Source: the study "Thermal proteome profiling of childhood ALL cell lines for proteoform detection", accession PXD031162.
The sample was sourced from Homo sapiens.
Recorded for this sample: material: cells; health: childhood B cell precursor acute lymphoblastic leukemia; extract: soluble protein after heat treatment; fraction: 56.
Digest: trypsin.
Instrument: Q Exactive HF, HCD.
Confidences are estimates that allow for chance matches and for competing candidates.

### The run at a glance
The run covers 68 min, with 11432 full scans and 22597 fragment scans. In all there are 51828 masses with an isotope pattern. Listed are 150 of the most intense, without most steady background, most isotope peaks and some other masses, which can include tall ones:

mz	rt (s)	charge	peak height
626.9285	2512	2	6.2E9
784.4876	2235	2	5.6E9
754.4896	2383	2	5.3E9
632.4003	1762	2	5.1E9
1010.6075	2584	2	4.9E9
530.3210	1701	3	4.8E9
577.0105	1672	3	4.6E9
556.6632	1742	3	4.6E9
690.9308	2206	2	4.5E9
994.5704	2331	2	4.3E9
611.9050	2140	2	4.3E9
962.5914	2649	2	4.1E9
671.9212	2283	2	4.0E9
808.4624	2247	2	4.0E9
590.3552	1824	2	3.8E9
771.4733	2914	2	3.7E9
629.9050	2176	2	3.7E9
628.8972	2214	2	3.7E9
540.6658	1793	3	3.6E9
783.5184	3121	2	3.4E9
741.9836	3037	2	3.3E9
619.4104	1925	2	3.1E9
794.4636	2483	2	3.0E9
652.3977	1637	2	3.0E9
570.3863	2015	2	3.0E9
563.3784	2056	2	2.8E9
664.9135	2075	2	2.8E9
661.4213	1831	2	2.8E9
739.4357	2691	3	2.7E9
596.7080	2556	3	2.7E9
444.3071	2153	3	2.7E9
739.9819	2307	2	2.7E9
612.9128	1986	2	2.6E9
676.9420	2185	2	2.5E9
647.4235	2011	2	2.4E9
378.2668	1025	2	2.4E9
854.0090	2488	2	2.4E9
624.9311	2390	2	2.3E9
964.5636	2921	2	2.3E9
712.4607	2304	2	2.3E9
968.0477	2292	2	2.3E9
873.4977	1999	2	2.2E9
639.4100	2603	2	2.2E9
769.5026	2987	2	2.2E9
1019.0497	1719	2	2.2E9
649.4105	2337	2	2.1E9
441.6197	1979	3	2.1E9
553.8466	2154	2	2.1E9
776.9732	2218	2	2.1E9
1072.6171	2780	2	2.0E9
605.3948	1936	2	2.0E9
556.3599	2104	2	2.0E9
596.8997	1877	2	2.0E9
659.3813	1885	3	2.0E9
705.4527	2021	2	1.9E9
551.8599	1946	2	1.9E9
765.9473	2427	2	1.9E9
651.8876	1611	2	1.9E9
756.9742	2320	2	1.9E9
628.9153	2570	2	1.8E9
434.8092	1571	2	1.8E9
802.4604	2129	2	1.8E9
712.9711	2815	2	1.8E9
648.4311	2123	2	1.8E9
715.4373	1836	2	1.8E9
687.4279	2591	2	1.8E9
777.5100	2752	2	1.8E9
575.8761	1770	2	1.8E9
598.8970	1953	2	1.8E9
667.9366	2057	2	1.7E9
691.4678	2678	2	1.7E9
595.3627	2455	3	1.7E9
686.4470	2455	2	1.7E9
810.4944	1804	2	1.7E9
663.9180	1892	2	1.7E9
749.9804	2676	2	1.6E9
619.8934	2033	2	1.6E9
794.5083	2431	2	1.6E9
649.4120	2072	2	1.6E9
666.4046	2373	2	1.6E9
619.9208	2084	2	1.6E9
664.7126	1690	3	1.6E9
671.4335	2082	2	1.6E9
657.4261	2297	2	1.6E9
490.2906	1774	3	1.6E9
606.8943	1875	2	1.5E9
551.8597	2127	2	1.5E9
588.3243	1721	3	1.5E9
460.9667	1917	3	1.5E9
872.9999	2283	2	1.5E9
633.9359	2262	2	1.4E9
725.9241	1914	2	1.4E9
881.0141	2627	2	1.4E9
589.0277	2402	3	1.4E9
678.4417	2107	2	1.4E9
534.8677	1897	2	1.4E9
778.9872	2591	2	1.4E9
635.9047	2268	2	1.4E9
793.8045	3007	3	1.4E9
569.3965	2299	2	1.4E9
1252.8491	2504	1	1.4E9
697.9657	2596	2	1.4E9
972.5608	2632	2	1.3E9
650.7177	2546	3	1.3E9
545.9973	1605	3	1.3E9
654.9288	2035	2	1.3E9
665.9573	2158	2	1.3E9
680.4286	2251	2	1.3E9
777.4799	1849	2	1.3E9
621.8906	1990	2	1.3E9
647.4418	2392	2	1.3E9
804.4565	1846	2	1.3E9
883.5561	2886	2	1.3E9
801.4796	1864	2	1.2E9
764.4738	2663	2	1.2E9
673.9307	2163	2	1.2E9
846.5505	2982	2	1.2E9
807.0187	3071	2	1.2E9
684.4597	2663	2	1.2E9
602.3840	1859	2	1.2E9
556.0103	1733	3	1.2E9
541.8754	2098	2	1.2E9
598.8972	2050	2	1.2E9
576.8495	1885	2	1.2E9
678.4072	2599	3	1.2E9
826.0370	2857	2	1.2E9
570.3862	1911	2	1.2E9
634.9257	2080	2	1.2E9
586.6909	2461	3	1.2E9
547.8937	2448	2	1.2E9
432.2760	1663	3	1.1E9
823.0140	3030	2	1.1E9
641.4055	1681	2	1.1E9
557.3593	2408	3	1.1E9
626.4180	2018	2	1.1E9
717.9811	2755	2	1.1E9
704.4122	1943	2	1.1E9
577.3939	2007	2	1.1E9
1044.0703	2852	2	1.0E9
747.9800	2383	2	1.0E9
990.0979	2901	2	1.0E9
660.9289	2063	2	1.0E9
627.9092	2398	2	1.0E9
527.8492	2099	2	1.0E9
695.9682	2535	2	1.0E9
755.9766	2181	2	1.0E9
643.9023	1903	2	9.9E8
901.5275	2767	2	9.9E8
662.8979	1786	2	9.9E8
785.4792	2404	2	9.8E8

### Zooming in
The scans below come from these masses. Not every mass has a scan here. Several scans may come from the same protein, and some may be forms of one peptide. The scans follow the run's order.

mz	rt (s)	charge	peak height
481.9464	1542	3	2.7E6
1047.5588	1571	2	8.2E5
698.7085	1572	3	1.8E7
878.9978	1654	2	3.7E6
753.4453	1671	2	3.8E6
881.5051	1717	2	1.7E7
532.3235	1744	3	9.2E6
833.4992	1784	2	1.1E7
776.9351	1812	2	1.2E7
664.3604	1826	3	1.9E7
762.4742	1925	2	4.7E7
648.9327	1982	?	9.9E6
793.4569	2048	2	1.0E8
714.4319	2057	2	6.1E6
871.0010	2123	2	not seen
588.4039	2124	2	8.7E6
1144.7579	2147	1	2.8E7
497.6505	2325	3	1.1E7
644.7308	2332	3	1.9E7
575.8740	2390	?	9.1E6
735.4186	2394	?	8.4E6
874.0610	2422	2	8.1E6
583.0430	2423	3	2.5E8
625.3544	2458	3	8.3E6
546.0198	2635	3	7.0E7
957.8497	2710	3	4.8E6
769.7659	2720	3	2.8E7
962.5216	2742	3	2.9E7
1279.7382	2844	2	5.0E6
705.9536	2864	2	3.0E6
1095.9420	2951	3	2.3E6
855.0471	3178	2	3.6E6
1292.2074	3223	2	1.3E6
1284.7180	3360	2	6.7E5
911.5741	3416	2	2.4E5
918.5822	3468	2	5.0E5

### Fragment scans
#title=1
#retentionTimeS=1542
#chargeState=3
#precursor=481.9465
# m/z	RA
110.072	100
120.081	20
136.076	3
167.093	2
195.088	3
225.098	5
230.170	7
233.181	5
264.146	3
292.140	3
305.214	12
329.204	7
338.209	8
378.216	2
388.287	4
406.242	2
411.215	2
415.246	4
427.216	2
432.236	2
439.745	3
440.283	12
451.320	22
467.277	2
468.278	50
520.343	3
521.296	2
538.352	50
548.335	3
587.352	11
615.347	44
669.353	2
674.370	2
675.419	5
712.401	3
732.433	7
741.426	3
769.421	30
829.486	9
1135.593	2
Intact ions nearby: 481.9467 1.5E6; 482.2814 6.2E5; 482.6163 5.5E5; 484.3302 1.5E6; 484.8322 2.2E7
Ions assigned:
  110.072 immonium H
  538.352 y2
  468.278 b1
  615.347 b2
  769.421 b4
  451.320 y1
  120.081 immonium F
  305.214 tag ion
  440.283 a1
  587.352 a2
  829.486 y5
  338.209 y3^2
  732.433 y4
  329.204 y3-18^2
  225.098 int. HS
  415.246 y5^2
  292.140 int. PGH
  136.076 immonium Y
  741.426 a4
  520.343 y2-18
  195.088 int. GH
  712.401 b3
  406.242 y5-18^2
  167.093 int. GH-28
Assignment: [TMTpro]-YFPGHSK[TMTpro] - confident, 99%
Source protein: WD repeat-containing protein 82 (WDR82, Q6UXN9)

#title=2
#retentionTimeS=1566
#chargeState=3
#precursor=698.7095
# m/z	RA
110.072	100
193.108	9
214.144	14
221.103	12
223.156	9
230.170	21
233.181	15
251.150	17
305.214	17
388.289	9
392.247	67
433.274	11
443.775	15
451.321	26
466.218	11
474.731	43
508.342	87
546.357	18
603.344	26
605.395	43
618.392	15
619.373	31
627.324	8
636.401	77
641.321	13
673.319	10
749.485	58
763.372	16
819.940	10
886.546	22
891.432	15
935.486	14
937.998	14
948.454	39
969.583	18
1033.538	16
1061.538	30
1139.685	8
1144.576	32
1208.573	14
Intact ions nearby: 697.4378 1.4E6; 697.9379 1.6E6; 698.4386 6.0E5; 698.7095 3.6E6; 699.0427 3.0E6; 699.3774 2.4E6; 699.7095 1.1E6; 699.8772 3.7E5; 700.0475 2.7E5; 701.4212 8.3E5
Ions assigned:
  110.072 immonium H
  508.342 y2
  636.401 y3
  392.247 b1
  749.485 y4
  948.454 b6
  1144.576 b8-64
  619.373 y3-17
  1061.538 b7
  603.344 b3
  451.321 y1
  886.546 y5
  969.583 y6-64
  251.150 int. HL
  305.214 tag ion
  1033.538 a7
  763.372 b4
  443.775 y5^2
  891.432 b5
  618.392 y3-18
  1208.573 b8
  673.319 b9^2
  223.156 int. HL-28
  1139.685 y8-64
Assignment: [TMTpro]-SPNC[Carbamidomethyl]QGLM[Oxidation]HLQGK[TMTpro] - confident, 99%
Source protein: WD repeat-containing protein 82 (WDR82, Q6UXN9)

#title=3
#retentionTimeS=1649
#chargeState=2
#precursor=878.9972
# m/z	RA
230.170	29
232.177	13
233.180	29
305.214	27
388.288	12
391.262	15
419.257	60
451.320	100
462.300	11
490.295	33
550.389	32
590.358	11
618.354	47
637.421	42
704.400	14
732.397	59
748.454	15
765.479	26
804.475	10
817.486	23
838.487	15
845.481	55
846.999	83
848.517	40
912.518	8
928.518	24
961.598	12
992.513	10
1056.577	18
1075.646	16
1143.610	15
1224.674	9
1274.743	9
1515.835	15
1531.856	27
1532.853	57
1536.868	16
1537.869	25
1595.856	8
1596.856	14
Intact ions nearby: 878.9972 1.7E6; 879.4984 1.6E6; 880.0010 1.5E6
Ions assigned:
  451.320 y1
  846.999 prec-64^2
  419.257 b1
  732.397 b4
  845.481 b5
  618.354 b3
  637.421 y3
  848.517 y5-64
  490.295 b2
  550.389 y2
  305.214 tag ion
  765.479 y4
  928.518 b6-64
  817.486 a5
  1056.577 b7-64
  1075.646 y7-64
  1143.610 b8-64
  748.454 y4-17
  391.262 a1
  704.400 a4
  961.598 y6-64
  590.358 a3
  462.300 a2
  992.513 b6
  1274.743 y9-64
  912.518 y5
Assignment: [TMTpro]-NAQNLM[Oxidation]QSVK[TMTpro] - confident, 99%
Source protein: Vinculin (VCL, P18206)

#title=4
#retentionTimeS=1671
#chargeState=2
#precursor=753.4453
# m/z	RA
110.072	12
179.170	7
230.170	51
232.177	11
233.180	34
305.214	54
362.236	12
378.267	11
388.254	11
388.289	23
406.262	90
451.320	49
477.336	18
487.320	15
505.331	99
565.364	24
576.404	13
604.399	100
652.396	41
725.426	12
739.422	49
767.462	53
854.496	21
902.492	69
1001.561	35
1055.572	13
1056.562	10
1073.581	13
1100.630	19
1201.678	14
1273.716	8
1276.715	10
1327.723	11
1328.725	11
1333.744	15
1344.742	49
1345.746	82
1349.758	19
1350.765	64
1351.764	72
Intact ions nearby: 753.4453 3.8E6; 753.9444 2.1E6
Ions assigned:
  604.399 b3
  505.331 b2
  406.262 b1
  902.492 y5
  305.214 tag ion
  767.462 b4
  739.422 y4
  451.320 y1
  652.396 y3
  1001.561 y6
  565.364 y2
  854.496 b5
  1100.630 y7
  477.336 a2
  487.320 b2-18
  576.404 a3
  1055.572 b7
  378.267 a1
Assignment: [TMTpro]-TVVYSSNK[TMTpro] - confident, 99%
Source protein: WD repeat-containing protein 82 (WDR82, Q6UXN9)

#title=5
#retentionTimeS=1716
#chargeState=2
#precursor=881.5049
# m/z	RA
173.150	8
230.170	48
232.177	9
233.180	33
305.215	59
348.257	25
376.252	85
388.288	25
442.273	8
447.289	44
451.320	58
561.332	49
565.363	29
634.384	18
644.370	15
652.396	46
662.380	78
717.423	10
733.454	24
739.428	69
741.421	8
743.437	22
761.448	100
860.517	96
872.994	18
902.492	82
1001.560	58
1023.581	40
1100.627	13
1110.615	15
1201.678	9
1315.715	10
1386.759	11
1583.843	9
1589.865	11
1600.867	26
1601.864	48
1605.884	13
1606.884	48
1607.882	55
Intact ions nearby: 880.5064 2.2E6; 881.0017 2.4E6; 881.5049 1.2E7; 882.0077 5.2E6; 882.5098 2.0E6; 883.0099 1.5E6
Compared with scan 4, this peptide measures about 256.12 Da heavier. Recurring here: scan 4's y1, y2, y3, y4, y5, y6 and y7. Shifted by that mass: scan 4's b1 to 662.380 (b4 here), b2 to 761.448 (b5 here), b3 to 860.517 (b6 here), b4 to 1023.581 (b7 here), b5 to 1110.615 (b8 here).
Ions assigned:
  761.448 b5
  860.517 b6
  376.252 b1
  902.492 y5
  662.380 b4
  739.428 y4
  305.215 tag ion
  1001.560 y6
  451.320 y1
  561.332 b3
  652.396 y3
  447.289 b2
  1023.581 b7
  565.363 y2
  348.257 a1
  733.454 a5
  743.437 b5-18
  872.994 prec-17^2
  634.384 y3-18
  644.370 b4-18
  1110.615 b8
  1100.627 y7
  1386.759 y10
  1315.715 y9
  1201.678 y8
Assignment: [TMTpro]-AANTVVYSSNK[TMTpro] - confident, 99%
Source protein: WD repeat-containing protein 82 (WDR82, Q6UXN9)

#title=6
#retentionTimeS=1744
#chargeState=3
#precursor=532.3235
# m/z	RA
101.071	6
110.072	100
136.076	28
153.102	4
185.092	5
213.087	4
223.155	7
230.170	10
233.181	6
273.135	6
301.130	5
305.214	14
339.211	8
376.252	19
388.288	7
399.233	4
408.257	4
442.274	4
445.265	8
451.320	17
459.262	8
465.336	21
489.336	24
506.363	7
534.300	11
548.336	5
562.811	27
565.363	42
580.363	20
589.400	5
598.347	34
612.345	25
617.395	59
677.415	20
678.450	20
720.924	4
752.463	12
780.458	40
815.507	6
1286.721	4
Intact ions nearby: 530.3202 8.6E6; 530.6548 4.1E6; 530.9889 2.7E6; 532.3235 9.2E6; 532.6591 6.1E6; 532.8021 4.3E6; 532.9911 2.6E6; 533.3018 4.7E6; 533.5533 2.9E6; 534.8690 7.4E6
Ions assigned:
  110.072 immonium H
  617.395 b3
  565.363 y2
  780.458 b4
  136.076 immonium Y
  489.336 b2
  678.450 y3
  376.252 b1
  451.320 y1
  305.214 tag ion
  752.463 a4
  459.262 b5^2
  101.071 immonium Q
  273.135 int. YH-28
  815.507 y4
  589.400 a3
  301.130 int. YH
  548.336 y2-17
  408.257 y4^2
Assignment: [TMTpro]-ALQYHINK[TMTpro] - confident, 99%
Source protein: Fermitin family homolog 3 (FERMT3, Q86UX7) (or a close relative)

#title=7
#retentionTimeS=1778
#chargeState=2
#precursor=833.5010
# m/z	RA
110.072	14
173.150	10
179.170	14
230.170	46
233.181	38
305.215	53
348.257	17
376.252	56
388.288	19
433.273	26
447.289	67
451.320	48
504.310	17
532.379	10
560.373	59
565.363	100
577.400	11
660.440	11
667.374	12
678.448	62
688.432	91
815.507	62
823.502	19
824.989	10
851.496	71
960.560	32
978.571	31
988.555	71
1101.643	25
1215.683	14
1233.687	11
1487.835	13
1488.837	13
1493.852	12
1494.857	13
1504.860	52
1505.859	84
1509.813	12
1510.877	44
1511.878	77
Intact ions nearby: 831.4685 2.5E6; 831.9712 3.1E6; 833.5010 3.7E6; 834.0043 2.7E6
Relative to scan 6, the neutral mass is about 71.04 Da heavier. Recurring here: scan 6's b1, y1, y2, y3 and y4. Shifted by that mass: that scan's b2 to 560.373 (b3 here), b3 to 688.432 (b4 here), b4 to 851.496 (b5 here).
Ions assigned:
  565.363 y2
  688.432 b4
  851.496 b5
  988.555 b6
  447.289 b2
  678.448 y3
  815.507 y4
  560.373 b3
  376.252 b1
  305.215 tag ion
  451.320 y1
  960.560 a6
  978.571 y5
  1101.643 b7
  823.502 a5
  348.257 a1
  1215.683 b8
  110.072 immonium H
  660.440 y3-18
  824.989 prec-17^2
  532.379 a3
Assignment: [TMTpro]-AALQYHINK[TMTpro] - confident, 99%
Source protein: Fermitin family homolog 3 (FERMT3, Q86UX7) (or a close relative)

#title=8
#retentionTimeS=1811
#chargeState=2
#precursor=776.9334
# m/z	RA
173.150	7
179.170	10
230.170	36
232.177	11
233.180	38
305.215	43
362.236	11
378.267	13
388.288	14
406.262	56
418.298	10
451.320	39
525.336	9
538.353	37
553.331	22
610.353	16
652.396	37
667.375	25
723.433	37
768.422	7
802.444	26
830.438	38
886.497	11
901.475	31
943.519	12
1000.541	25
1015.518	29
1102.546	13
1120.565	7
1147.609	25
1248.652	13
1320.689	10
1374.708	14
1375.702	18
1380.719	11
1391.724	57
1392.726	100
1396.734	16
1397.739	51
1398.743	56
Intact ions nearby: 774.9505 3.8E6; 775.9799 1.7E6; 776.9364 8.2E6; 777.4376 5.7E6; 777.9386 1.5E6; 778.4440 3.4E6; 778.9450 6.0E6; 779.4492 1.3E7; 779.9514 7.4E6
Ions assigned:
  406.262 b1
  305.215 tag ion
  451.320 y1
  830.438 b5
  652.396 y3
  538.353 y2
  723.433 y4
  901.475 b6
  1015.518 b7
  802.444 a5
  1000.541 y7
  1147.609 y8
  667.375 b4
  553.331 b2
  610.353 b3
  378.267 a1
  1102.546 b8
  943.519 y6
  886.497 y5
  525.336 a2
  768.422 prec-17^2
Assignment: [TMTpro]-TFGGYANSK[TMTpro] - confident, 99%
Source protein: WD repeat-containing protein 82 (WDR82, Q6UXN9)

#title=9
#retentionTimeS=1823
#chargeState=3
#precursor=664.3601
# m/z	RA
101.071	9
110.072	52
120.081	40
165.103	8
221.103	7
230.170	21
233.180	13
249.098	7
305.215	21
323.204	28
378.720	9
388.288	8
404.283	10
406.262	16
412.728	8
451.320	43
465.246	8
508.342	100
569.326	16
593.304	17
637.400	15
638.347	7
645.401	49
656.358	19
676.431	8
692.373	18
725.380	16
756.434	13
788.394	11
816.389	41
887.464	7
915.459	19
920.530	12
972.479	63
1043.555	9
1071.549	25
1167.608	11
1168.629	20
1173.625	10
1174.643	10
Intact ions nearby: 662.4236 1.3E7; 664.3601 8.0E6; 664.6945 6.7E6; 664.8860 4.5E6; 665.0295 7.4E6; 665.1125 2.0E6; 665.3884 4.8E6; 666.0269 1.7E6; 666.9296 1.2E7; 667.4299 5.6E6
Ions assigned:
  508.342 y2
  972.479 b6
  110.072 immonium H
  645.401 y3
  451.320 y1
  816.389 b4
  120.081 immonium F
  323.204 y3^2
  1071.549 b7
  305.215 tag ion
  915.459 b5
  656.358 b3
  406.262 b1
  569.326 b2
  756.434 y4-17
  920.530 y5
  788.394 a4
  1043.555 a7
  101.071 immonium Q
  378.720 y4-17^2
  638.347 b3-18
  887.464 a5
Assignment: [TMTpro]-TYSC[Carbamidomethyl]VGVFQHGK[TMTpro] - confident, 99%
Source protein: Heat shock cognate 71 kDa protein (HSPA8, P11142) (or a close relative)

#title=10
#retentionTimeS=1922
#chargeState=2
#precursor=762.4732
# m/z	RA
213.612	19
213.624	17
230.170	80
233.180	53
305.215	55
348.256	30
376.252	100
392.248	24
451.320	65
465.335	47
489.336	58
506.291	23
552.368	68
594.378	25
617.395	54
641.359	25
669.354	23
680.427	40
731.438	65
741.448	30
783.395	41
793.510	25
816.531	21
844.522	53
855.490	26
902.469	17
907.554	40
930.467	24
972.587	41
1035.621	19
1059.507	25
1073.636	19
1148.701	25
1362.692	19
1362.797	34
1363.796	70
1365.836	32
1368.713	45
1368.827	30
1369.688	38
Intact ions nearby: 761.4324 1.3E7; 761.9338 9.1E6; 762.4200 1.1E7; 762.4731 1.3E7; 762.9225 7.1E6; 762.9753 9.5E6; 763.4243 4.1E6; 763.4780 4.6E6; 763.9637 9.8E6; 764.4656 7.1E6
Ions assigned:
  376.252 b1
  552.368 y2
  731.438 b4
  451.320 y1
  489.336 b2
  305.215 tag ion
  617.395 b3
  844.522 b5
  972.587 b6
  680.427 y3
  907.554 y5
  348.256 a1
  793.510 y4
  1148.701 y7
  816.531 a5
  1073.636 b7
  1035.621 y6
Assignment: [TMTpro]-ALQNLQTK[TMTpro] - confident, 99%
Source protein: Vinculin (VCL, P18206)

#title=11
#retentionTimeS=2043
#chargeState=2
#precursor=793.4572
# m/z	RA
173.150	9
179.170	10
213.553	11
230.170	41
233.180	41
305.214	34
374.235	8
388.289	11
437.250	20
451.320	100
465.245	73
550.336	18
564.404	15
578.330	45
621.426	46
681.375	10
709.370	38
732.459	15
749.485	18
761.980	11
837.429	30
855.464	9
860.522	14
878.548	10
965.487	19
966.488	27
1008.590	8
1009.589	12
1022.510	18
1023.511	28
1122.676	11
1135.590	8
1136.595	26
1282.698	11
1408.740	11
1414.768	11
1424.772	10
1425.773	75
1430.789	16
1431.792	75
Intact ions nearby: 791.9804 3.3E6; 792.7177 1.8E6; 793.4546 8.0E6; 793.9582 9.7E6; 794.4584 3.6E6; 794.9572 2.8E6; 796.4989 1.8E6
Ions assigned:
  451.320 y1
  465.245 b1
  621.426 y3
  578.330 b2
  709.370 b3
  305.214 tag ion
  837.429 b4
  437.250 a1
  965.487 b5
  749.485 y4
  1022.510 b6
  550.336 a2
  732.459 y4-17
  564.404 y2
  860.522 y5-17
  681.375 a3
  1135.590 b7
  1008.590 y6
Assignment: [TMTpro]-C[Carbamidomethyl]LMQQGIK[TMTpro] - confident, 99%
Source protein: Fermitin family homolog 3 (FERMT3, Q86UX7)

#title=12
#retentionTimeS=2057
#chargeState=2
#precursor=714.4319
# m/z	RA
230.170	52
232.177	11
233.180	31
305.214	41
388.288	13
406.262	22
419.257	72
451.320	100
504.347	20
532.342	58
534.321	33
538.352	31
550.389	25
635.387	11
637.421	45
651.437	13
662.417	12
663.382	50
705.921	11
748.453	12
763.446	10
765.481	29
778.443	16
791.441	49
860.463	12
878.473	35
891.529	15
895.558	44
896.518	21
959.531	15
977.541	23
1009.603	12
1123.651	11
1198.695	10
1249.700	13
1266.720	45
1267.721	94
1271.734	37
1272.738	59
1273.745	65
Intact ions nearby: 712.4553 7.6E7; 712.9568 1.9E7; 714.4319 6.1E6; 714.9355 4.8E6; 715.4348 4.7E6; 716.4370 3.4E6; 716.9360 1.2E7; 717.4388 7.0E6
Relative to scan 3, the neutral mass is about 329.13 Da lighter. Shared peaks include scan 3's b1, y1, y2, y3 and y4. Moved by the same mass: scan 3's b6 to 663.382 (b3 here).
Ions assigned:
  451.320 y1
  419.257 b1
  532.342 b2
  663.382 b3
  791.441 b4
  637.421 y3
  305.214 tag ion
  878.473 b5
  765.481 y4
  550.389 y2
  977.541 b6
  896.518 y5
  504.347 a2
  959.531 b6-18
  860.463 b5-18
  1009.603 y6
  748.453 y4-17
  635.387 a3
  705.921 prec-17^2
  763.446 a4
Assignment: [TMTpro]-NLMQSVK[TMTpro] - confident, 99%
Source protein: Vinculin (VCL, P18206)

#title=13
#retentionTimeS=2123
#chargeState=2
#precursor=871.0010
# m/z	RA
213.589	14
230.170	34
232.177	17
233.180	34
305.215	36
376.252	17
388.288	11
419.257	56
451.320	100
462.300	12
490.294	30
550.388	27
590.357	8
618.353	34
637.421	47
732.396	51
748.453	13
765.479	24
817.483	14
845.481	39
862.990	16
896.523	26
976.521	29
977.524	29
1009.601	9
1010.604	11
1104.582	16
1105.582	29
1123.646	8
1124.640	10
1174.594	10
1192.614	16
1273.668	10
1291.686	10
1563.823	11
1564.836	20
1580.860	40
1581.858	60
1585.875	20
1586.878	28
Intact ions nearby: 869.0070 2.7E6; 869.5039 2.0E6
Against scan 3, this peptide measures about 15.99 Da lighter. The peaks in common include scan 3's b2, b3, b4, b5, y1, y2, y3 and y4. Moved by the same mass: scan 3's b6 to 976.521, y5 to 896.523.
Ions assigned:
  451.320 y1
  419.257 b1
  732.396 b4
  637.421 y3
  845.481 b5
  305.215 tag ion
  618.353 b3
  490.294 b2
  977.524 b6+i
  976.521 b6
  550.388 y2
  896.523 y5
  765.479 y4
  1104.582 b7
  817.483 a5
  748.453 y4-17
  462.300 a2
  1010.604 y6+i
  1124.640 y7+i
  1174.594 b8-17
  1009.601 y6
  1123.646 y7
  590.357 a3
Assignment: [TMTpro]-NAQNLMQSVK[TMTpro] - confident, 99%
Source protein: Vinculin (VCL, P18206)

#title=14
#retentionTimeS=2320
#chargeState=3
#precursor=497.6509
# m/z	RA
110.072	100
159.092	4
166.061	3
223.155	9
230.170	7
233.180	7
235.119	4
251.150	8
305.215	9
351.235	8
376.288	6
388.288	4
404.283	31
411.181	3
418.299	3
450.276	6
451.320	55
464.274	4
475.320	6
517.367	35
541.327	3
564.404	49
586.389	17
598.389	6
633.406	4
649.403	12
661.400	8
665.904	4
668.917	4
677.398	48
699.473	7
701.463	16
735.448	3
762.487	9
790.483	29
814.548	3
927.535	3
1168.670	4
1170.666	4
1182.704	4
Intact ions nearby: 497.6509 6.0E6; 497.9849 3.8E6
Ions assigned:
  110.072 immonium H
  451.320 y1
  564.404 y2
  677.398 b3
  517.367 b2
  404.283 b1
  790.483 b4
  701.463 y3
  649.403 a3
  305.215 tag ion
  223.155 int. LH-28
  762.487 a4
  351.235 y3^2
  251.150 int. LH
  376.288 a1
  464.274 b5^2
  814.548 y4
  927.535 b5
  411.181 int. C[Carbamidomethyl]LH
Assignment: [TMTpro]-VLC[Carbamidomethyl]LHLK[TMTpro] - confident, 99%
Source protein: Ubiquitin carboxyl-terminal hydrolase 3 (USP3, Q9Y6I4)

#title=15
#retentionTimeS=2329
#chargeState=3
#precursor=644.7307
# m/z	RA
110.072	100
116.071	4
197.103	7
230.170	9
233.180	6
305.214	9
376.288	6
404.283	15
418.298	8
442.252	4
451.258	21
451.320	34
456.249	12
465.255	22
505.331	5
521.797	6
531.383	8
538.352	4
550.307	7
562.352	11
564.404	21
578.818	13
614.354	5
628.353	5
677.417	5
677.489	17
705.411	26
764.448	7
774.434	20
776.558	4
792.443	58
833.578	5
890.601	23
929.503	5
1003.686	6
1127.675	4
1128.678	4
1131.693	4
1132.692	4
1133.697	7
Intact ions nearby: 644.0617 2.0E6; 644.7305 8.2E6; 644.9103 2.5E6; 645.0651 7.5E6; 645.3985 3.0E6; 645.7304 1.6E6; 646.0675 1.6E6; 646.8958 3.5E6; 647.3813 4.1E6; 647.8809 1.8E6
Ions assigned:
  110.072 immonium H
  792.443 b5
  451.320 y1
  705.411 b4
  890.601 y6
  465.255 b6^2
  564.404 y2
  774.434 b5-18
  677.489 y3
  404.283 b1
  578.818 b9^2
  456.249 b6-18^2
  562.352 b3
  305.214 tag ion
  550.307 b8^2
  764.448 a5
  1003.686 y7
  521.797 b7^2
  376.288 a1
  833.578 y5
  505.331 b2
  628.353 b10^2
  929.503 b6
  677.417 a4
  776.558 y4
Assignment: [TMTpro]-VTGE[Methyl]SHIGGVLLK[TMTpro] - fairly confident, 90%
Source protein: Fermitin family homolog 3 (FERMT3, Q86UX7)

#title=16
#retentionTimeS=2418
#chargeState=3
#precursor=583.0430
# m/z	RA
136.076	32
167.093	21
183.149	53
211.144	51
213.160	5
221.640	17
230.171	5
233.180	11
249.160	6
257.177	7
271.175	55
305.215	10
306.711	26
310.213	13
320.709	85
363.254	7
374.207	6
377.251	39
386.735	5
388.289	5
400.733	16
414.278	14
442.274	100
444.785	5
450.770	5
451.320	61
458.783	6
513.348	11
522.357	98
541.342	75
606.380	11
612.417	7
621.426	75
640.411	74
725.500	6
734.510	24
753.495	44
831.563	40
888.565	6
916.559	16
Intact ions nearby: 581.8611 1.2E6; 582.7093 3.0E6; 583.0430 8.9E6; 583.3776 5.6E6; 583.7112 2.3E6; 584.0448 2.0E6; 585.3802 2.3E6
Ions assigned:
  442.274 b1
  522.357 y2
  320.709 b3^2
  621.426 y3
  541.342 b2
  640.411 b3
  451.320 y1
  271.175 b2^2
  183.149 int. PL-28
  211.144 int. PL
  753.495 b4
  831.563 y5
  377.251 b4^2
  136.076 immonium Y
  734.510 y4
  221.640 b1^2
  916.559 b5
  414.278 a1
  310.213 int. PLV
  513.348 a2
  305.215 tag ion
  612.417 a3
  888.565 a5
  458.783 b5^2
  725.500 a4
  374.207 int. LYP
  213.160 int. VL
Assignment: [TMTpro]-HVVLYPLVAK[TMTpro] - confident, 99%
Source protein: AH receptor-interacting protein (AIP, O00170)

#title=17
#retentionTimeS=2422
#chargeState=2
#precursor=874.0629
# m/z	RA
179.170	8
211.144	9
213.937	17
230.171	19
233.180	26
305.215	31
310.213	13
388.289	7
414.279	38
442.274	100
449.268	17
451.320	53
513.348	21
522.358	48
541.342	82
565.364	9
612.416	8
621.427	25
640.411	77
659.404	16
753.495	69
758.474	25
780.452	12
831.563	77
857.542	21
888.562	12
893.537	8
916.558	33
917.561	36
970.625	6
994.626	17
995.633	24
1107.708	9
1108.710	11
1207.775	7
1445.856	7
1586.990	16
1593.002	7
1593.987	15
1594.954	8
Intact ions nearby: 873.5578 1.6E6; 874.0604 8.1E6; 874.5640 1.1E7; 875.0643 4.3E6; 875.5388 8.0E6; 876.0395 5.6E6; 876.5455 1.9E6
The same neutral mass as scan 16, in a different charge state and at about the same time. Shared peaks include scan 16's b2, b3, b4, b5, y1, y2, y3 and y5.
Ions assigned:
  442.274 b1
  541.342 b2
  640.411 b3
  831.563 y5
  753.495 b4
  451.320 y1
  522.358 y2
  414.279 a1
  917.561 b5+i
  916.558 b5
  305.215 tag ion
  621.427 y3
  513.348 a2
  994.626 y6
  310.213 int. PLV
  888.562 a5
  1108.710 y7+i
  1107.708 y7
  211.144 int. PL
  612.416 a3
Assignment: [TMTpro]-HVVLYPLVAK[TMTpro] - confident, 99%
Source protein: AH receptor-interacting protein (AIP, O00170)

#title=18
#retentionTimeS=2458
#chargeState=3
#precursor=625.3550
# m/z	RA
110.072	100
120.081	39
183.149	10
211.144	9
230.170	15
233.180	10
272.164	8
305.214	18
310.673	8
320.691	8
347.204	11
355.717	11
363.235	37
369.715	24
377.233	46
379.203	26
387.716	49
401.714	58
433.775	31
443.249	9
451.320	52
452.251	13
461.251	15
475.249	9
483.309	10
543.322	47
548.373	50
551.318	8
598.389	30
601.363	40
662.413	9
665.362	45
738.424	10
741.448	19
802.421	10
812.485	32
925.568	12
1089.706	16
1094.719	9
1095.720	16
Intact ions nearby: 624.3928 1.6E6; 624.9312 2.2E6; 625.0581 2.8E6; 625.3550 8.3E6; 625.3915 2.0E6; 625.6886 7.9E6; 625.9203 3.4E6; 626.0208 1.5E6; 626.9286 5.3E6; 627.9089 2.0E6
Ions assigned:
  110.072 immonium H
  401.714 b4^2
  451.320 y1
  665.362 b3
  601.363 b3-64
  120.081 immonium F
  812.485 y4
  598.389 y2
  741.448 y3
  305.214 tag ion
  452.251 b1
  925.568 y5
  738.424 b4-64
  802.421 b4
  475.249 b5^2
  551.318 b2
Assignment: [TMTpro]-M[Oxidation]VNHFIAE[Methyl]FK[TMTpro] - fairly confident, 90%
Source protein: Heat shock cognate 71 kDa protein (HSPA8, P11142)

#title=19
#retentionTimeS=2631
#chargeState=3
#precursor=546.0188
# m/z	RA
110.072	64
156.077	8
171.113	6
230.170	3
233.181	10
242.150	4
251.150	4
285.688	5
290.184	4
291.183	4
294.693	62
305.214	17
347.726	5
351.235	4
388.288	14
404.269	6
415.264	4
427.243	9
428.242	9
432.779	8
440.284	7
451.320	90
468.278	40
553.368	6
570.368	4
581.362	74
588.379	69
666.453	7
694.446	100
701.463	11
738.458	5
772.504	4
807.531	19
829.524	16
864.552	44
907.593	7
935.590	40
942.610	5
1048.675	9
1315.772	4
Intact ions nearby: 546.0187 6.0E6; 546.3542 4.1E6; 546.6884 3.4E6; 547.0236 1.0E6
Ions assigned:
  694.446 b3
  451.320 y1
  581.362 b2
  588.379 y2
  110.072 immonium H
  294.693 y2^2
  864.552 b5
  935.590 b6
  468.278 b1
  807.531 b4
  305.214 tag ion
  829.524 y5
  701.463 y3
  1048.675 b7
  440.284 a1
  666.453 a3
  907.593 a6
  553.368 a2
  171.113 int. LG
  942.610 y6
  351.235 y3^2
  251.150 int. IH
  570.368 y2-18
  772.504 y4
  415.264 y5^2
  242.150 int. LGA
Assignment: [TMTpro]-YLLLGAIHK[TMTpro] - confident, 99%
Source protein: Tetratricopeptide repeat protein 39C (TTC39C, Q8N584)

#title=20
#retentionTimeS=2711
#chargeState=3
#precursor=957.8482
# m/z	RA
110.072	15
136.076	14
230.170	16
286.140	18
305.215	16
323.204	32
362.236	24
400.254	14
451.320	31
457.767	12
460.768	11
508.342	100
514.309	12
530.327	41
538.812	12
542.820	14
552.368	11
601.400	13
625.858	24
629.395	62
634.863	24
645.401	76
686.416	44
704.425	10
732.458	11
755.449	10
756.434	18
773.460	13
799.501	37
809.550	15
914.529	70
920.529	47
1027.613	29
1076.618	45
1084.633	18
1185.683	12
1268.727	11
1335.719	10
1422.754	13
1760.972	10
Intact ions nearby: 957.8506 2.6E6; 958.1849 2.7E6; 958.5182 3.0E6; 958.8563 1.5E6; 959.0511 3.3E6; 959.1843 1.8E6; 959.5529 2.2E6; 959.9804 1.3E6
Compared with scan 9, the neutral mass is about 880.46 Da heavier. The peaks in common include scan 9's y1, y2, y3, y3^2 and y5.
Ions assigned:
  508.342 y2
  645.401 y3
  914.529 b7
  629.395 b4
  920.529 y5
  1076.618 y7
  686.416 b5
  530.327 b3
  799.501 b6
  323.204 y3^2
  451.320 y1
  1027.613 b8
  362.236 b1
  1084.633 b9
  756.434 y4-17
  286.140 int. GID
  305.215 tag ion
  110.072 immonium H
  136.076 immonium Y
  773.460 y4
  1422.754 y10
  601.400 a4
  538.812 y7^2
  1185.683 b10
  460.768 y5^2
  1268.727 b11-18
  755.449 y4-18
  1335.719 y9
Assignment: [TMTpro]-GPAVGIDLGTTYSC[Carbamidomethyl]VGVFQHGK[TMTpro] - confident, 99%
Source protein: Heat shock cognate 71 kDa protein (HSPA8, P11142)

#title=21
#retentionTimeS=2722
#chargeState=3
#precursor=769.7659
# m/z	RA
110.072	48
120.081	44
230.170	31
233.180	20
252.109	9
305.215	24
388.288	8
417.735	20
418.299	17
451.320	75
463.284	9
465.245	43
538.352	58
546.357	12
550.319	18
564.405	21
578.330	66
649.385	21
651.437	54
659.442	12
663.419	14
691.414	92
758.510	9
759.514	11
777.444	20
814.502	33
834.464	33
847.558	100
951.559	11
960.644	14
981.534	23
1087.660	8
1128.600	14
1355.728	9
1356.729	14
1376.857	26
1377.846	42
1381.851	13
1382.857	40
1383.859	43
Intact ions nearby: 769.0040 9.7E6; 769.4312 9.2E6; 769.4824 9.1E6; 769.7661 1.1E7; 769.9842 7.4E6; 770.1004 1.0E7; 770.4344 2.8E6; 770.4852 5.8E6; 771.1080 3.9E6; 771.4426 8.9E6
Ions assigned:
  451.320 y1
  538.352 y2
  651.437 y3
  110.072 immonium H
  120.081 immonium F
  834.464 b6
  814.502 y4
  305.215 tag ion
  981.534 b7
  649.385 b4
  777.444 b5
  550.319 b3
  1128.600 b8
  1356.729 b10+i
  951.559 y5
  1355.728 b10
  463.284 b2
Assignment: [TMTpro]-SASVQGFFLNHYLSK[TMTpro] isolated at M+1 - confident, 99%
Source protein: Prostaglandin reductase 3 (PTGR3, Q8N4Q0)

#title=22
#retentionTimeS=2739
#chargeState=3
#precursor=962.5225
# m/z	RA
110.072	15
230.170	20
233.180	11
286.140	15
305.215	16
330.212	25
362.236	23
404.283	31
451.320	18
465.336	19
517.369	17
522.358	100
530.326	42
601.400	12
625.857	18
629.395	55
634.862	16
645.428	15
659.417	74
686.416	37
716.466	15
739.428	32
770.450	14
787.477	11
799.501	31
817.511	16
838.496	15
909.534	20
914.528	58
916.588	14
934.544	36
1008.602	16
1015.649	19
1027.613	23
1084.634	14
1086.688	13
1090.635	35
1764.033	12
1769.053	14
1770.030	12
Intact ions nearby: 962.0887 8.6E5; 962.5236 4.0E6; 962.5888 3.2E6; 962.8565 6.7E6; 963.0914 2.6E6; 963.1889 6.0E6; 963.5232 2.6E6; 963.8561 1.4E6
Ions assigned:
  914.528 b7
  629.395 b4
  530.326 b3
  686.416 b5
  799.501 b6
  1027.613 b8
  362.236 b1
  451.320 y1
  305.215 tag ion
  110.072 immonium H
  286.140 int. GID
  1084.634 b9
  601.400 a4
Assignment: [TMTpro]-GPAVGIDLGTTYSC[Propionamide]VGVFQHGK[TMTpro] - doubtful, 30%; other - leaning, 70%
Source protein: Heat shock cognate 71 kDa protein (HSPA8, P11142), if the peptide is right

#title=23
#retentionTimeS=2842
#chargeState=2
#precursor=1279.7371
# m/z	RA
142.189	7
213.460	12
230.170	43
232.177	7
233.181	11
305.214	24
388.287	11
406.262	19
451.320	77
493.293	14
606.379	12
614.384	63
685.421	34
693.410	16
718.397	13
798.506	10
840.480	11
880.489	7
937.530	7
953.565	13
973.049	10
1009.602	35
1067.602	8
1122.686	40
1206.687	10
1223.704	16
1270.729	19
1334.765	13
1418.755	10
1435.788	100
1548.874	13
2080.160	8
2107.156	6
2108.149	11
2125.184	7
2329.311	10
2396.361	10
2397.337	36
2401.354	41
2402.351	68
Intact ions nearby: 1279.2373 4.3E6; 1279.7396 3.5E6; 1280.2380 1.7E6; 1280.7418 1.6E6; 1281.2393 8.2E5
Ions assigned:
  1435.788 b10
  451.320 y1
  614.384 y2
  1122.686 y7
  1009.602 y6
  685.421 y3
  305.214 tag ion
  406.262 b1
  1270.729 prec-17^2
  1223.704 b8
  693.410 b4
  493.293 b2
  1548.874 b11
  1334.765 y9
  718.397 b10^2
  953.565 b6
  606.379 b3
  840.480 b5
  2108.149 b16+i
  798.506 y4
  1418.755 b10-17
  1206.687 b8-17
  1067.602 b7
  880.489 b13^2
  2107.156 b16
Assignment: [TMTpro]-TSLSFLNRPDLPNLAYK[TMTpro] isolated at M+1 - confident, 99%
Source protein: Palmitoyl-protein thioesterase ABHD10, mitochondrial (ABHD10, Q9NUJ1)

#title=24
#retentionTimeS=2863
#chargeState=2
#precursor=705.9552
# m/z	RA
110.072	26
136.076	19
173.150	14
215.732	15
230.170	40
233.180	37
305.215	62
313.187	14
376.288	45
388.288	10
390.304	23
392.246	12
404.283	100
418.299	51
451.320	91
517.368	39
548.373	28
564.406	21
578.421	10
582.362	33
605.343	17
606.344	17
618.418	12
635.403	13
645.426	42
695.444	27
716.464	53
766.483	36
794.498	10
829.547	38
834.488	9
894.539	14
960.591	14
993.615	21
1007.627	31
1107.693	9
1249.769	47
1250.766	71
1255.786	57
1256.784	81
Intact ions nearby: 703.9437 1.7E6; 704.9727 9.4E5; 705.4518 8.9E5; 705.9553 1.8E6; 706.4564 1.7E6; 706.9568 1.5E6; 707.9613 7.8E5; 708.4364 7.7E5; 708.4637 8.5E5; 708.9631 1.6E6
Ions assigned:
  404.283 b1
  451.320 y1
  305.215 tag ion
  716.464 b4
  376.288 a1
  645.426 b3
  517.368 b2
  829.547 b5
  766.483 y4
  582.362 y2
  1007.627 y6
  695.444 y3
  313.187 int. LQA
  894.539 y5
  960.591 b6
Assignment: [TMTpro]-VLQALMK[TMTpro] - confident, 99%
Source protein: Structural maintenance of chromosomes protein 6 (SMC6, Q96SB8)

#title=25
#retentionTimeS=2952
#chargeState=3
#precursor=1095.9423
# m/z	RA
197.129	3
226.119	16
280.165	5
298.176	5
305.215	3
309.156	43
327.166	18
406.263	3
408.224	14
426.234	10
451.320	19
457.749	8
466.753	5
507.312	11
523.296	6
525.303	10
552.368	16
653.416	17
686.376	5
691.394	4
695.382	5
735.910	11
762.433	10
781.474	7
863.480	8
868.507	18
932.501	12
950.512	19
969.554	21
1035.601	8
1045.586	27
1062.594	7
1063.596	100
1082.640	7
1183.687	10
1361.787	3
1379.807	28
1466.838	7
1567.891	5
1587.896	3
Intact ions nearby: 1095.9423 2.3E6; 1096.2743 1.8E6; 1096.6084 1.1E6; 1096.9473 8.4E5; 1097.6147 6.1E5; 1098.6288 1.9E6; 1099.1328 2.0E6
Ions assigned:
  1063.596 b8
  309.156 int. PQT-18
  1379.807 y10
  1045.586 b8-18
  969.554 y6
  451.320 y1
  950.512 b7
  327.166 int. PQT
  868.507 y5
  653.416 y3
  552.368 y2
  226.119 int. PQ
  932.501 b7-18
  507.312 b2
  1183.687 y8
  525.303 int. PQTVV
  426.234 int. SLPQ
  762.433 b5
  1035.601 a8
  863.480 b6
  1466.838 y11
  781.474 y4
  1082.640 y7
  280.165 int. SLP-18
  298.176 int. SLP
  1567.891 y12
  691.394 b4
  406.263 b1
  305.215 tag ion
  197.129 int. PV
  1361.787 y10-18
  1587.896 b13
Assignment: [TMTpro]-TTPSATSLPQTVVMTSPVTLTSQTTK[TMTpro] - confident, 99%
Source protein: Cyclic AMP-dependent transcription factor ATF-1 (ATF1, P18846)

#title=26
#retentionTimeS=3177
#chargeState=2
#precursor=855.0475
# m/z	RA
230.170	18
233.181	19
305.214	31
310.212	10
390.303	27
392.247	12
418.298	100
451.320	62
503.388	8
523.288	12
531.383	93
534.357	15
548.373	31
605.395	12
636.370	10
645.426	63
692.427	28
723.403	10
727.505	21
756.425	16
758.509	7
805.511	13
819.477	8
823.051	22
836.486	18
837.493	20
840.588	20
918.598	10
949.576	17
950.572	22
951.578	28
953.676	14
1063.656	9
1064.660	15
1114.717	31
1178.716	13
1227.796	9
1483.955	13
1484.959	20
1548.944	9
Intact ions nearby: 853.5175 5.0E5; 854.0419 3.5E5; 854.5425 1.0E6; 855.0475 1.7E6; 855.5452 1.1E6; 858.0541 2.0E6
Ions assigned:
  418.298 b1
  531.383 b2
  451.320 y1
  305.214 tag ion
  1114.717 y8-64
  692.427 y4-64
  390.303 a1
  823.051 prec-64^2
  727.505 b4
  840.588 b5
  756.425 y4
  534.357 y2-64
  953.676 b6
  1178.716 y8
  805.511 y5-64
  605.395 y3-64
  918.598 y6-64
  310.212 int. LPV
  1063.656 y7-18
  1227.796 y9-64
  503.388 a2
Assignment: [TMTpro]-LLPVLISAM[Oxidation]K[TMTpro] - confident, 99%
Source protein: Vinculin (VCL, P18206)

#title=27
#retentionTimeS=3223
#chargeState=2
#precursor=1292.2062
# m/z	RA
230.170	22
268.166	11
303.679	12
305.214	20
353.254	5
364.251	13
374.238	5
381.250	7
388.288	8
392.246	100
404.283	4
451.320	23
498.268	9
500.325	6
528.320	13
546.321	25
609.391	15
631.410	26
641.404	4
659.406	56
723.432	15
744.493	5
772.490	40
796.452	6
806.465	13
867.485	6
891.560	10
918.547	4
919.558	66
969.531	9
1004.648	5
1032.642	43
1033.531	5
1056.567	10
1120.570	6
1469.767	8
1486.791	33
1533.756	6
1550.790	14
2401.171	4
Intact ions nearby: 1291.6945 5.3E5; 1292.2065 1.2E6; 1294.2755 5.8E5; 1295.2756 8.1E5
Ions assigned:
  392.246 b1
  919.558 b6
  659.406 b4
  1032.642 b7
  772.490 b5
  1486.791 y11-64
  631.410 a4
  546.321 b3
  451.320 y1
  305.214 tag ion
  609.391 y3
  723.432 y4
  1550.790 y11
  364.251 a1
  806.465 y5-64
  528.320 int. PGIIF
  268.166 int. PGI
  1056.567 y7-64
  891.560 a6
  969.531 y6-64
  381.250 int. PGII
  1120.570 y7
  1533.756 y11-17
  744.493 a5
  1033.531 y6
  1004.648 a7
  641.404 int. PGIIFI
Assignment: [TMTpro]-SPGIIFIPGYLSYM[Oxidation]NGTK[TMTpro] isolated at M+1 - fairly confident, 90%
Source protein: Palmitoyl-protein thioesterase ABHD10, mitochondrial (ABHD10, Q9NUJ1)

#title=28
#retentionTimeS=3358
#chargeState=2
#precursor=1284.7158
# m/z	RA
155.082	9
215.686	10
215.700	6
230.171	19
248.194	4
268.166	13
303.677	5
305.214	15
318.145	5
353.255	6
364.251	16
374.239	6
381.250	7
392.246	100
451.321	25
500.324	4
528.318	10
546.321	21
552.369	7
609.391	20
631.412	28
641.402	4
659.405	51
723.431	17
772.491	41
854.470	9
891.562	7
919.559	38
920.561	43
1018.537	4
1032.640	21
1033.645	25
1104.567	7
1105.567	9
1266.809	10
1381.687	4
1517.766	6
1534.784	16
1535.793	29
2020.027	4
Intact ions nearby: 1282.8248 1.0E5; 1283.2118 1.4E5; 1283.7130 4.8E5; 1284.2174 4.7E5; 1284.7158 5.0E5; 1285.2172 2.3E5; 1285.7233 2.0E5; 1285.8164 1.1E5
Ions assigned:
  392.246 b1
  659.405 b4
  920.561 b6+i
  772.491 b5
  919.559 b6
  1535.793 y11+i
  631.412 a4
  1033.645 b7+i
  451.321 y1
  1032.640 b7
  546.321 b3
  609.391 y3
  723.431 y4
  1534.784 y11
  364.251 a1
  305.214 tag ion
  268.166 int. PGI
  528.318 int. PGIIF
  854.470 y5
  155.082 int. PG
  1105.567 y7+i
  381.250 int. PGII
  1104.567 y7
  891.562 a6
  552.369 y2
  1517.766 y11-17
  318.145 int. PGY
  641.402 b4-18
Assignment: [TMTpro]-SPGIIFIPGYLSYMNGTK[TMTpro] isolated at M+2 - confident, 99%
Source protein: Palmitoyl-protein thioesterase ABHD10, mitochondrial (ABHD10, Q9NUJ1)

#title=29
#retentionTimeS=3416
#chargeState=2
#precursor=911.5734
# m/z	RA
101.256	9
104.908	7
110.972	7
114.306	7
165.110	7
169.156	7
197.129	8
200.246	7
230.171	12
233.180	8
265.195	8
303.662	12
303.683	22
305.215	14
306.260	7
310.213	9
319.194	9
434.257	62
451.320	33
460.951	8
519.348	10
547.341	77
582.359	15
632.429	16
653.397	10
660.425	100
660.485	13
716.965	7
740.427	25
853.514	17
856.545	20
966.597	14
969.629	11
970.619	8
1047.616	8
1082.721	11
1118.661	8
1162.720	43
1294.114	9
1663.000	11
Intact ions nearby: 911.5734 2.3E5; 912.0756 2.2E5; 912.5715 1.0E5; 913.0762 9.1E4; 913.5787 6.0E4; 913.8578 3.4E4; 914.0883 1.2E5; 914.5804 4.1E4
Ions assigned:
  660.425 b3
  547.341 b2
  434.257 b1
  1162.720 y8
  451.320 y1
  740.427 y4
  856.545 b5
  853.514 y5
  632.429 a3
  582.359 y2
  305.215 tag ion
  966.597 y6
  969.629 b6
  1082.721 b7
  653.397 y3
  519.348 a2
  310.213 int. LPV
  197.129 int. PV
Assignment: [TMTpro]-ELLPVLISAMK[TMTpro] - confident, 99%
Source protein: Vinculin (VCL, P18206)

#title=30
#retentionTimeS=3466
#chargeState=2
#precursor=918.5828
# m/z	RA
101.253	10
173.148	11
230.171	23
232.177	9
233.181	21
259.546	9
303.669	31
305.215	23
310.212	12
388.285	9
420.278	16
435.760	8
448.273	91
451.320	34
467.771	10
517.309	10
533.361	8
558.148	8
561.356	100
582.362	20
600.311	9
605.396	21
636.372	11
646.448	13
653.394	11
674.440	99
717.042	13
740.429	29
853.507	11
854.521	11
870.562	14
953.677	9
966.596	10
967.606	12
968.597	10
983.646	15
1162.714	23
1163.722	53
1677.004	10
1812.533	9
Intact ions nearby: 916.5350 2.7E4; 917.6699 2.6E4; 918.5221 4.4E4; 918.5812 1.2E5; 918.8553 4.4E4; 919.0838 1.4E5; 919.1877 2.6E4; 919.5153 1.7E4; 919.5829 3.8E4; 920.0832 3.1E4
Relative to scan 29, the neutral mass is about 14.02 Da heavier. Shared peaks include that scan's y1, y2, y3, y4, y5, y6 and y8. Moved by the same mass: scan 29's b1 to 448.273, b2 to 561.356, b3 to 674.440, b5 to 870.562, b6 to 983.646.
Ions assigned:
  561.356 b2
  674.440 b3
  448.273 b1
  451.320 y1
  740.429 y4
  305.215 tag ion
  1162.714 y8
  582.362 y2
  420.278 a1
  983.646 b6
  870.562 b5
  646.448 a3
  967.606 y6+i
  310.212 int. LPV
  636.372 y3-17
  653.394 y3
  853.507 y5
  966.596 y6
  533.361 a2
Assignment: [TMTpro]-E[Methyl]LLPVLISAMK[TMTpro] - fairly confident, 90%
Source protein: Vinculin (VCL, P18206)

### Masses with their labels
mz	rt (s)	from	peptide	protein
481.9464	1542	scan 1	[TMTpro]-YFPGHSK[TMTpro]	WDR82
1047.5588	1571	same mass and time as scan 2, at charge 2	[TMTpro]-SPNC[Carbamidomethyl]QGLM[Oxidation]HLQGK[TMTpro]	WDR82
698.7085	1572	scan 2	[TMTpro]-SPNC[Carbamidomethyl]QGLM[Oxidation]HLQGK[TMTpro]	WDR82
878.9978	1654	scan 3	[TMTpro]-NAQNLM[Oxidation]QSVK[TMTpro]	VCL
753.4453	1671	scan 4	[TMTpro]-TVVYSSNK[TMTpro]	WDR82
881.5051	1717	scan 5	[TMTpro]-AANTVVYSSNK[TMTpro]	WDR82
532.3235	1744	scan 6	[TMTpro]-ALQYHINK[TMTpro]	FERMT3 (or a close relative)
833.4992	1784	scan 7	[TMTpro]-AALQYHINK[TMTpro]	FERMT3 (or a close relative)
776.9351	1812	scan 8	[TMTpro]-TFGGYANSK[TMTpro]	WDR82
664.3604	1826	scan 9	[TMTpro]-TYSC[Carbamidomethyl]VGVFQHGK[TMTpro]	HSPA8 (or a close relative)
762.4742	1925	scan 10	[TMTpro]-ALQNLQTK[TMTpro]	VCL
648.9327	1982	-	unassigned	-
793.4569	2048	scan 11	[TMTpro]-C[Carbamidomethyl]LMQQGIK[TMTpro]	FERMT3
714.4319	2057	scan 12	[TMTpro]-NLMQSVK[TMTpro]	VCL
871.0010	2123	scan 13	[TMTpro]-NAQNLMQSVK[TMTpro]	VCL
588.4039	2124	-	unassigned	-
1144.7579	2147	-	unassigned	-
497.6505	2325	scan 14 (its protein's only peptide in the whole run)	[TMTpro]-VLC[Carbamidomethyl]LHLK[TMTpro]	USP3 (rests on one peptide)
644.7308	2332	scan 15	[TMTpro]-VTGE[Methyl]SHIGGVLLK[TMTpro]	FERMT3
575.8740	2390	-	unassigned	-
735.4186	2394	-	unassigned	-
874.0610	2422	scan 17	[TMTpro]-HVVLYPLVAK[TMTpro]	AIP
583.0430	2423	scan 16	[TMTpro]-HVVLYPLVAK[TMTpro]	AIP
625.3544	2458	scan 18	[TMTpro]-M[Oxidation]VNHFIAE[Methyl]FK[TMTpro]	HSPA8
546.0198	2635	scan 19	[TMTpro]-YLLLGAIHK[TMTpro]	TTC39C
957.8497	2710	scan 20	[TMTpro]-GPAVGIDLGTTYSC[Carbamidomethyl]VGVFQHGK[TMTpro]	HSPA8
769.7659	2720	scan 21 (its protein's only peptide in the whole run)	[TMTpro]-SASVQGFFLNHYLSK[TMTpro] isolated at M+1	PTGR3 (rests on one peptide)
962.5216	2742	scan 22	[TMTpro]-GPAVGIDLGTTYSC[Propionamide]VGVFQHGK[TMTpro] (only a guess)	HSPA8, if the peptide is right
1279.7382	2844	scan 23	[TMTpro]-TSLSFLNRPDLPNLAYK[TMTpro] isolated at M+1	ABHD10
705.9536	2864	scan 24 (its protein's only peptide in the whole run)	[TMTpro]-VLQALMK[TMTpro]	SMC6 (rests on one peptide)
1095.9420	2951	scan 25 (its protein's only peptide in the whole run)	[TMTpro]-TTPSATSLPQTVVMTSPVTLTSQTTK[TMTpro]	ATF1 (rests on one peptide)
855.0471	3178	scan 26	[TMTpro]-LLPVLISAM[Oxidation]K[TMTpro]	VCL
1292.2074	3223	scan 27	[TMTpro]-SPGIIFIPGYLSYM[Oxidation]NGTK[TMTpro] isolated at M+1	ABHD10
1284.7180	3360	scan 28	[TMTpro]-SPGIIFIPGYLSYMNGTK[TMTpro] isolated at M+2	ABHD10
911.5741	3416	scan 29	[TMTpro]-ELLPVLISAMK[TMTpro]	VCL
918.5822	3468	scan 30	[TMTpro]-E[Methyl]LLPVLISAMK[TMTpro]	VCL

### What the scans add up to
- Scans 1, 2, 4, 5 and 8: 5 peptides of WD repeat-containing protein 82 (WDR82, Q6UXN9). These scans cover residues 74-84, 102-108, 138-150 and 231-239 of its 313 residues.
- Scans 3, 10, 12, 13, 26, 29 and 30: 5 peptides of Vinculin (VCL, P18206). These scans cover residues 200-210, 469-476 and 1094-1103 of its 1134 residues.
- Scans 6, 7, 11 and 15: 4 peptides of Fermitin family homolog 3 (FERMT3, Q86UX7). These scans cover residues 36-48, 235-242 and 295-303 of its 667 residues. 2 of the peptides could also come from a close relative.
- Scans 9, 18 and 20: 3 peptides of Heat shock cognate 71 kDa protein (HSPA8, P11142). These scans cover residues 4-25 and 237-246 of its 646 residues. 1 of the peptides could also come from a close relative. Scan 22 may belong here too.
- Scans 23, 27 and 28: 2 peptides of Palmitoyl-protein thioesterase ABHD10, mitochondrial (ABHD10, Q9NUJ1). These scans cover residues 53-69 and 75-92 of its 306 residues.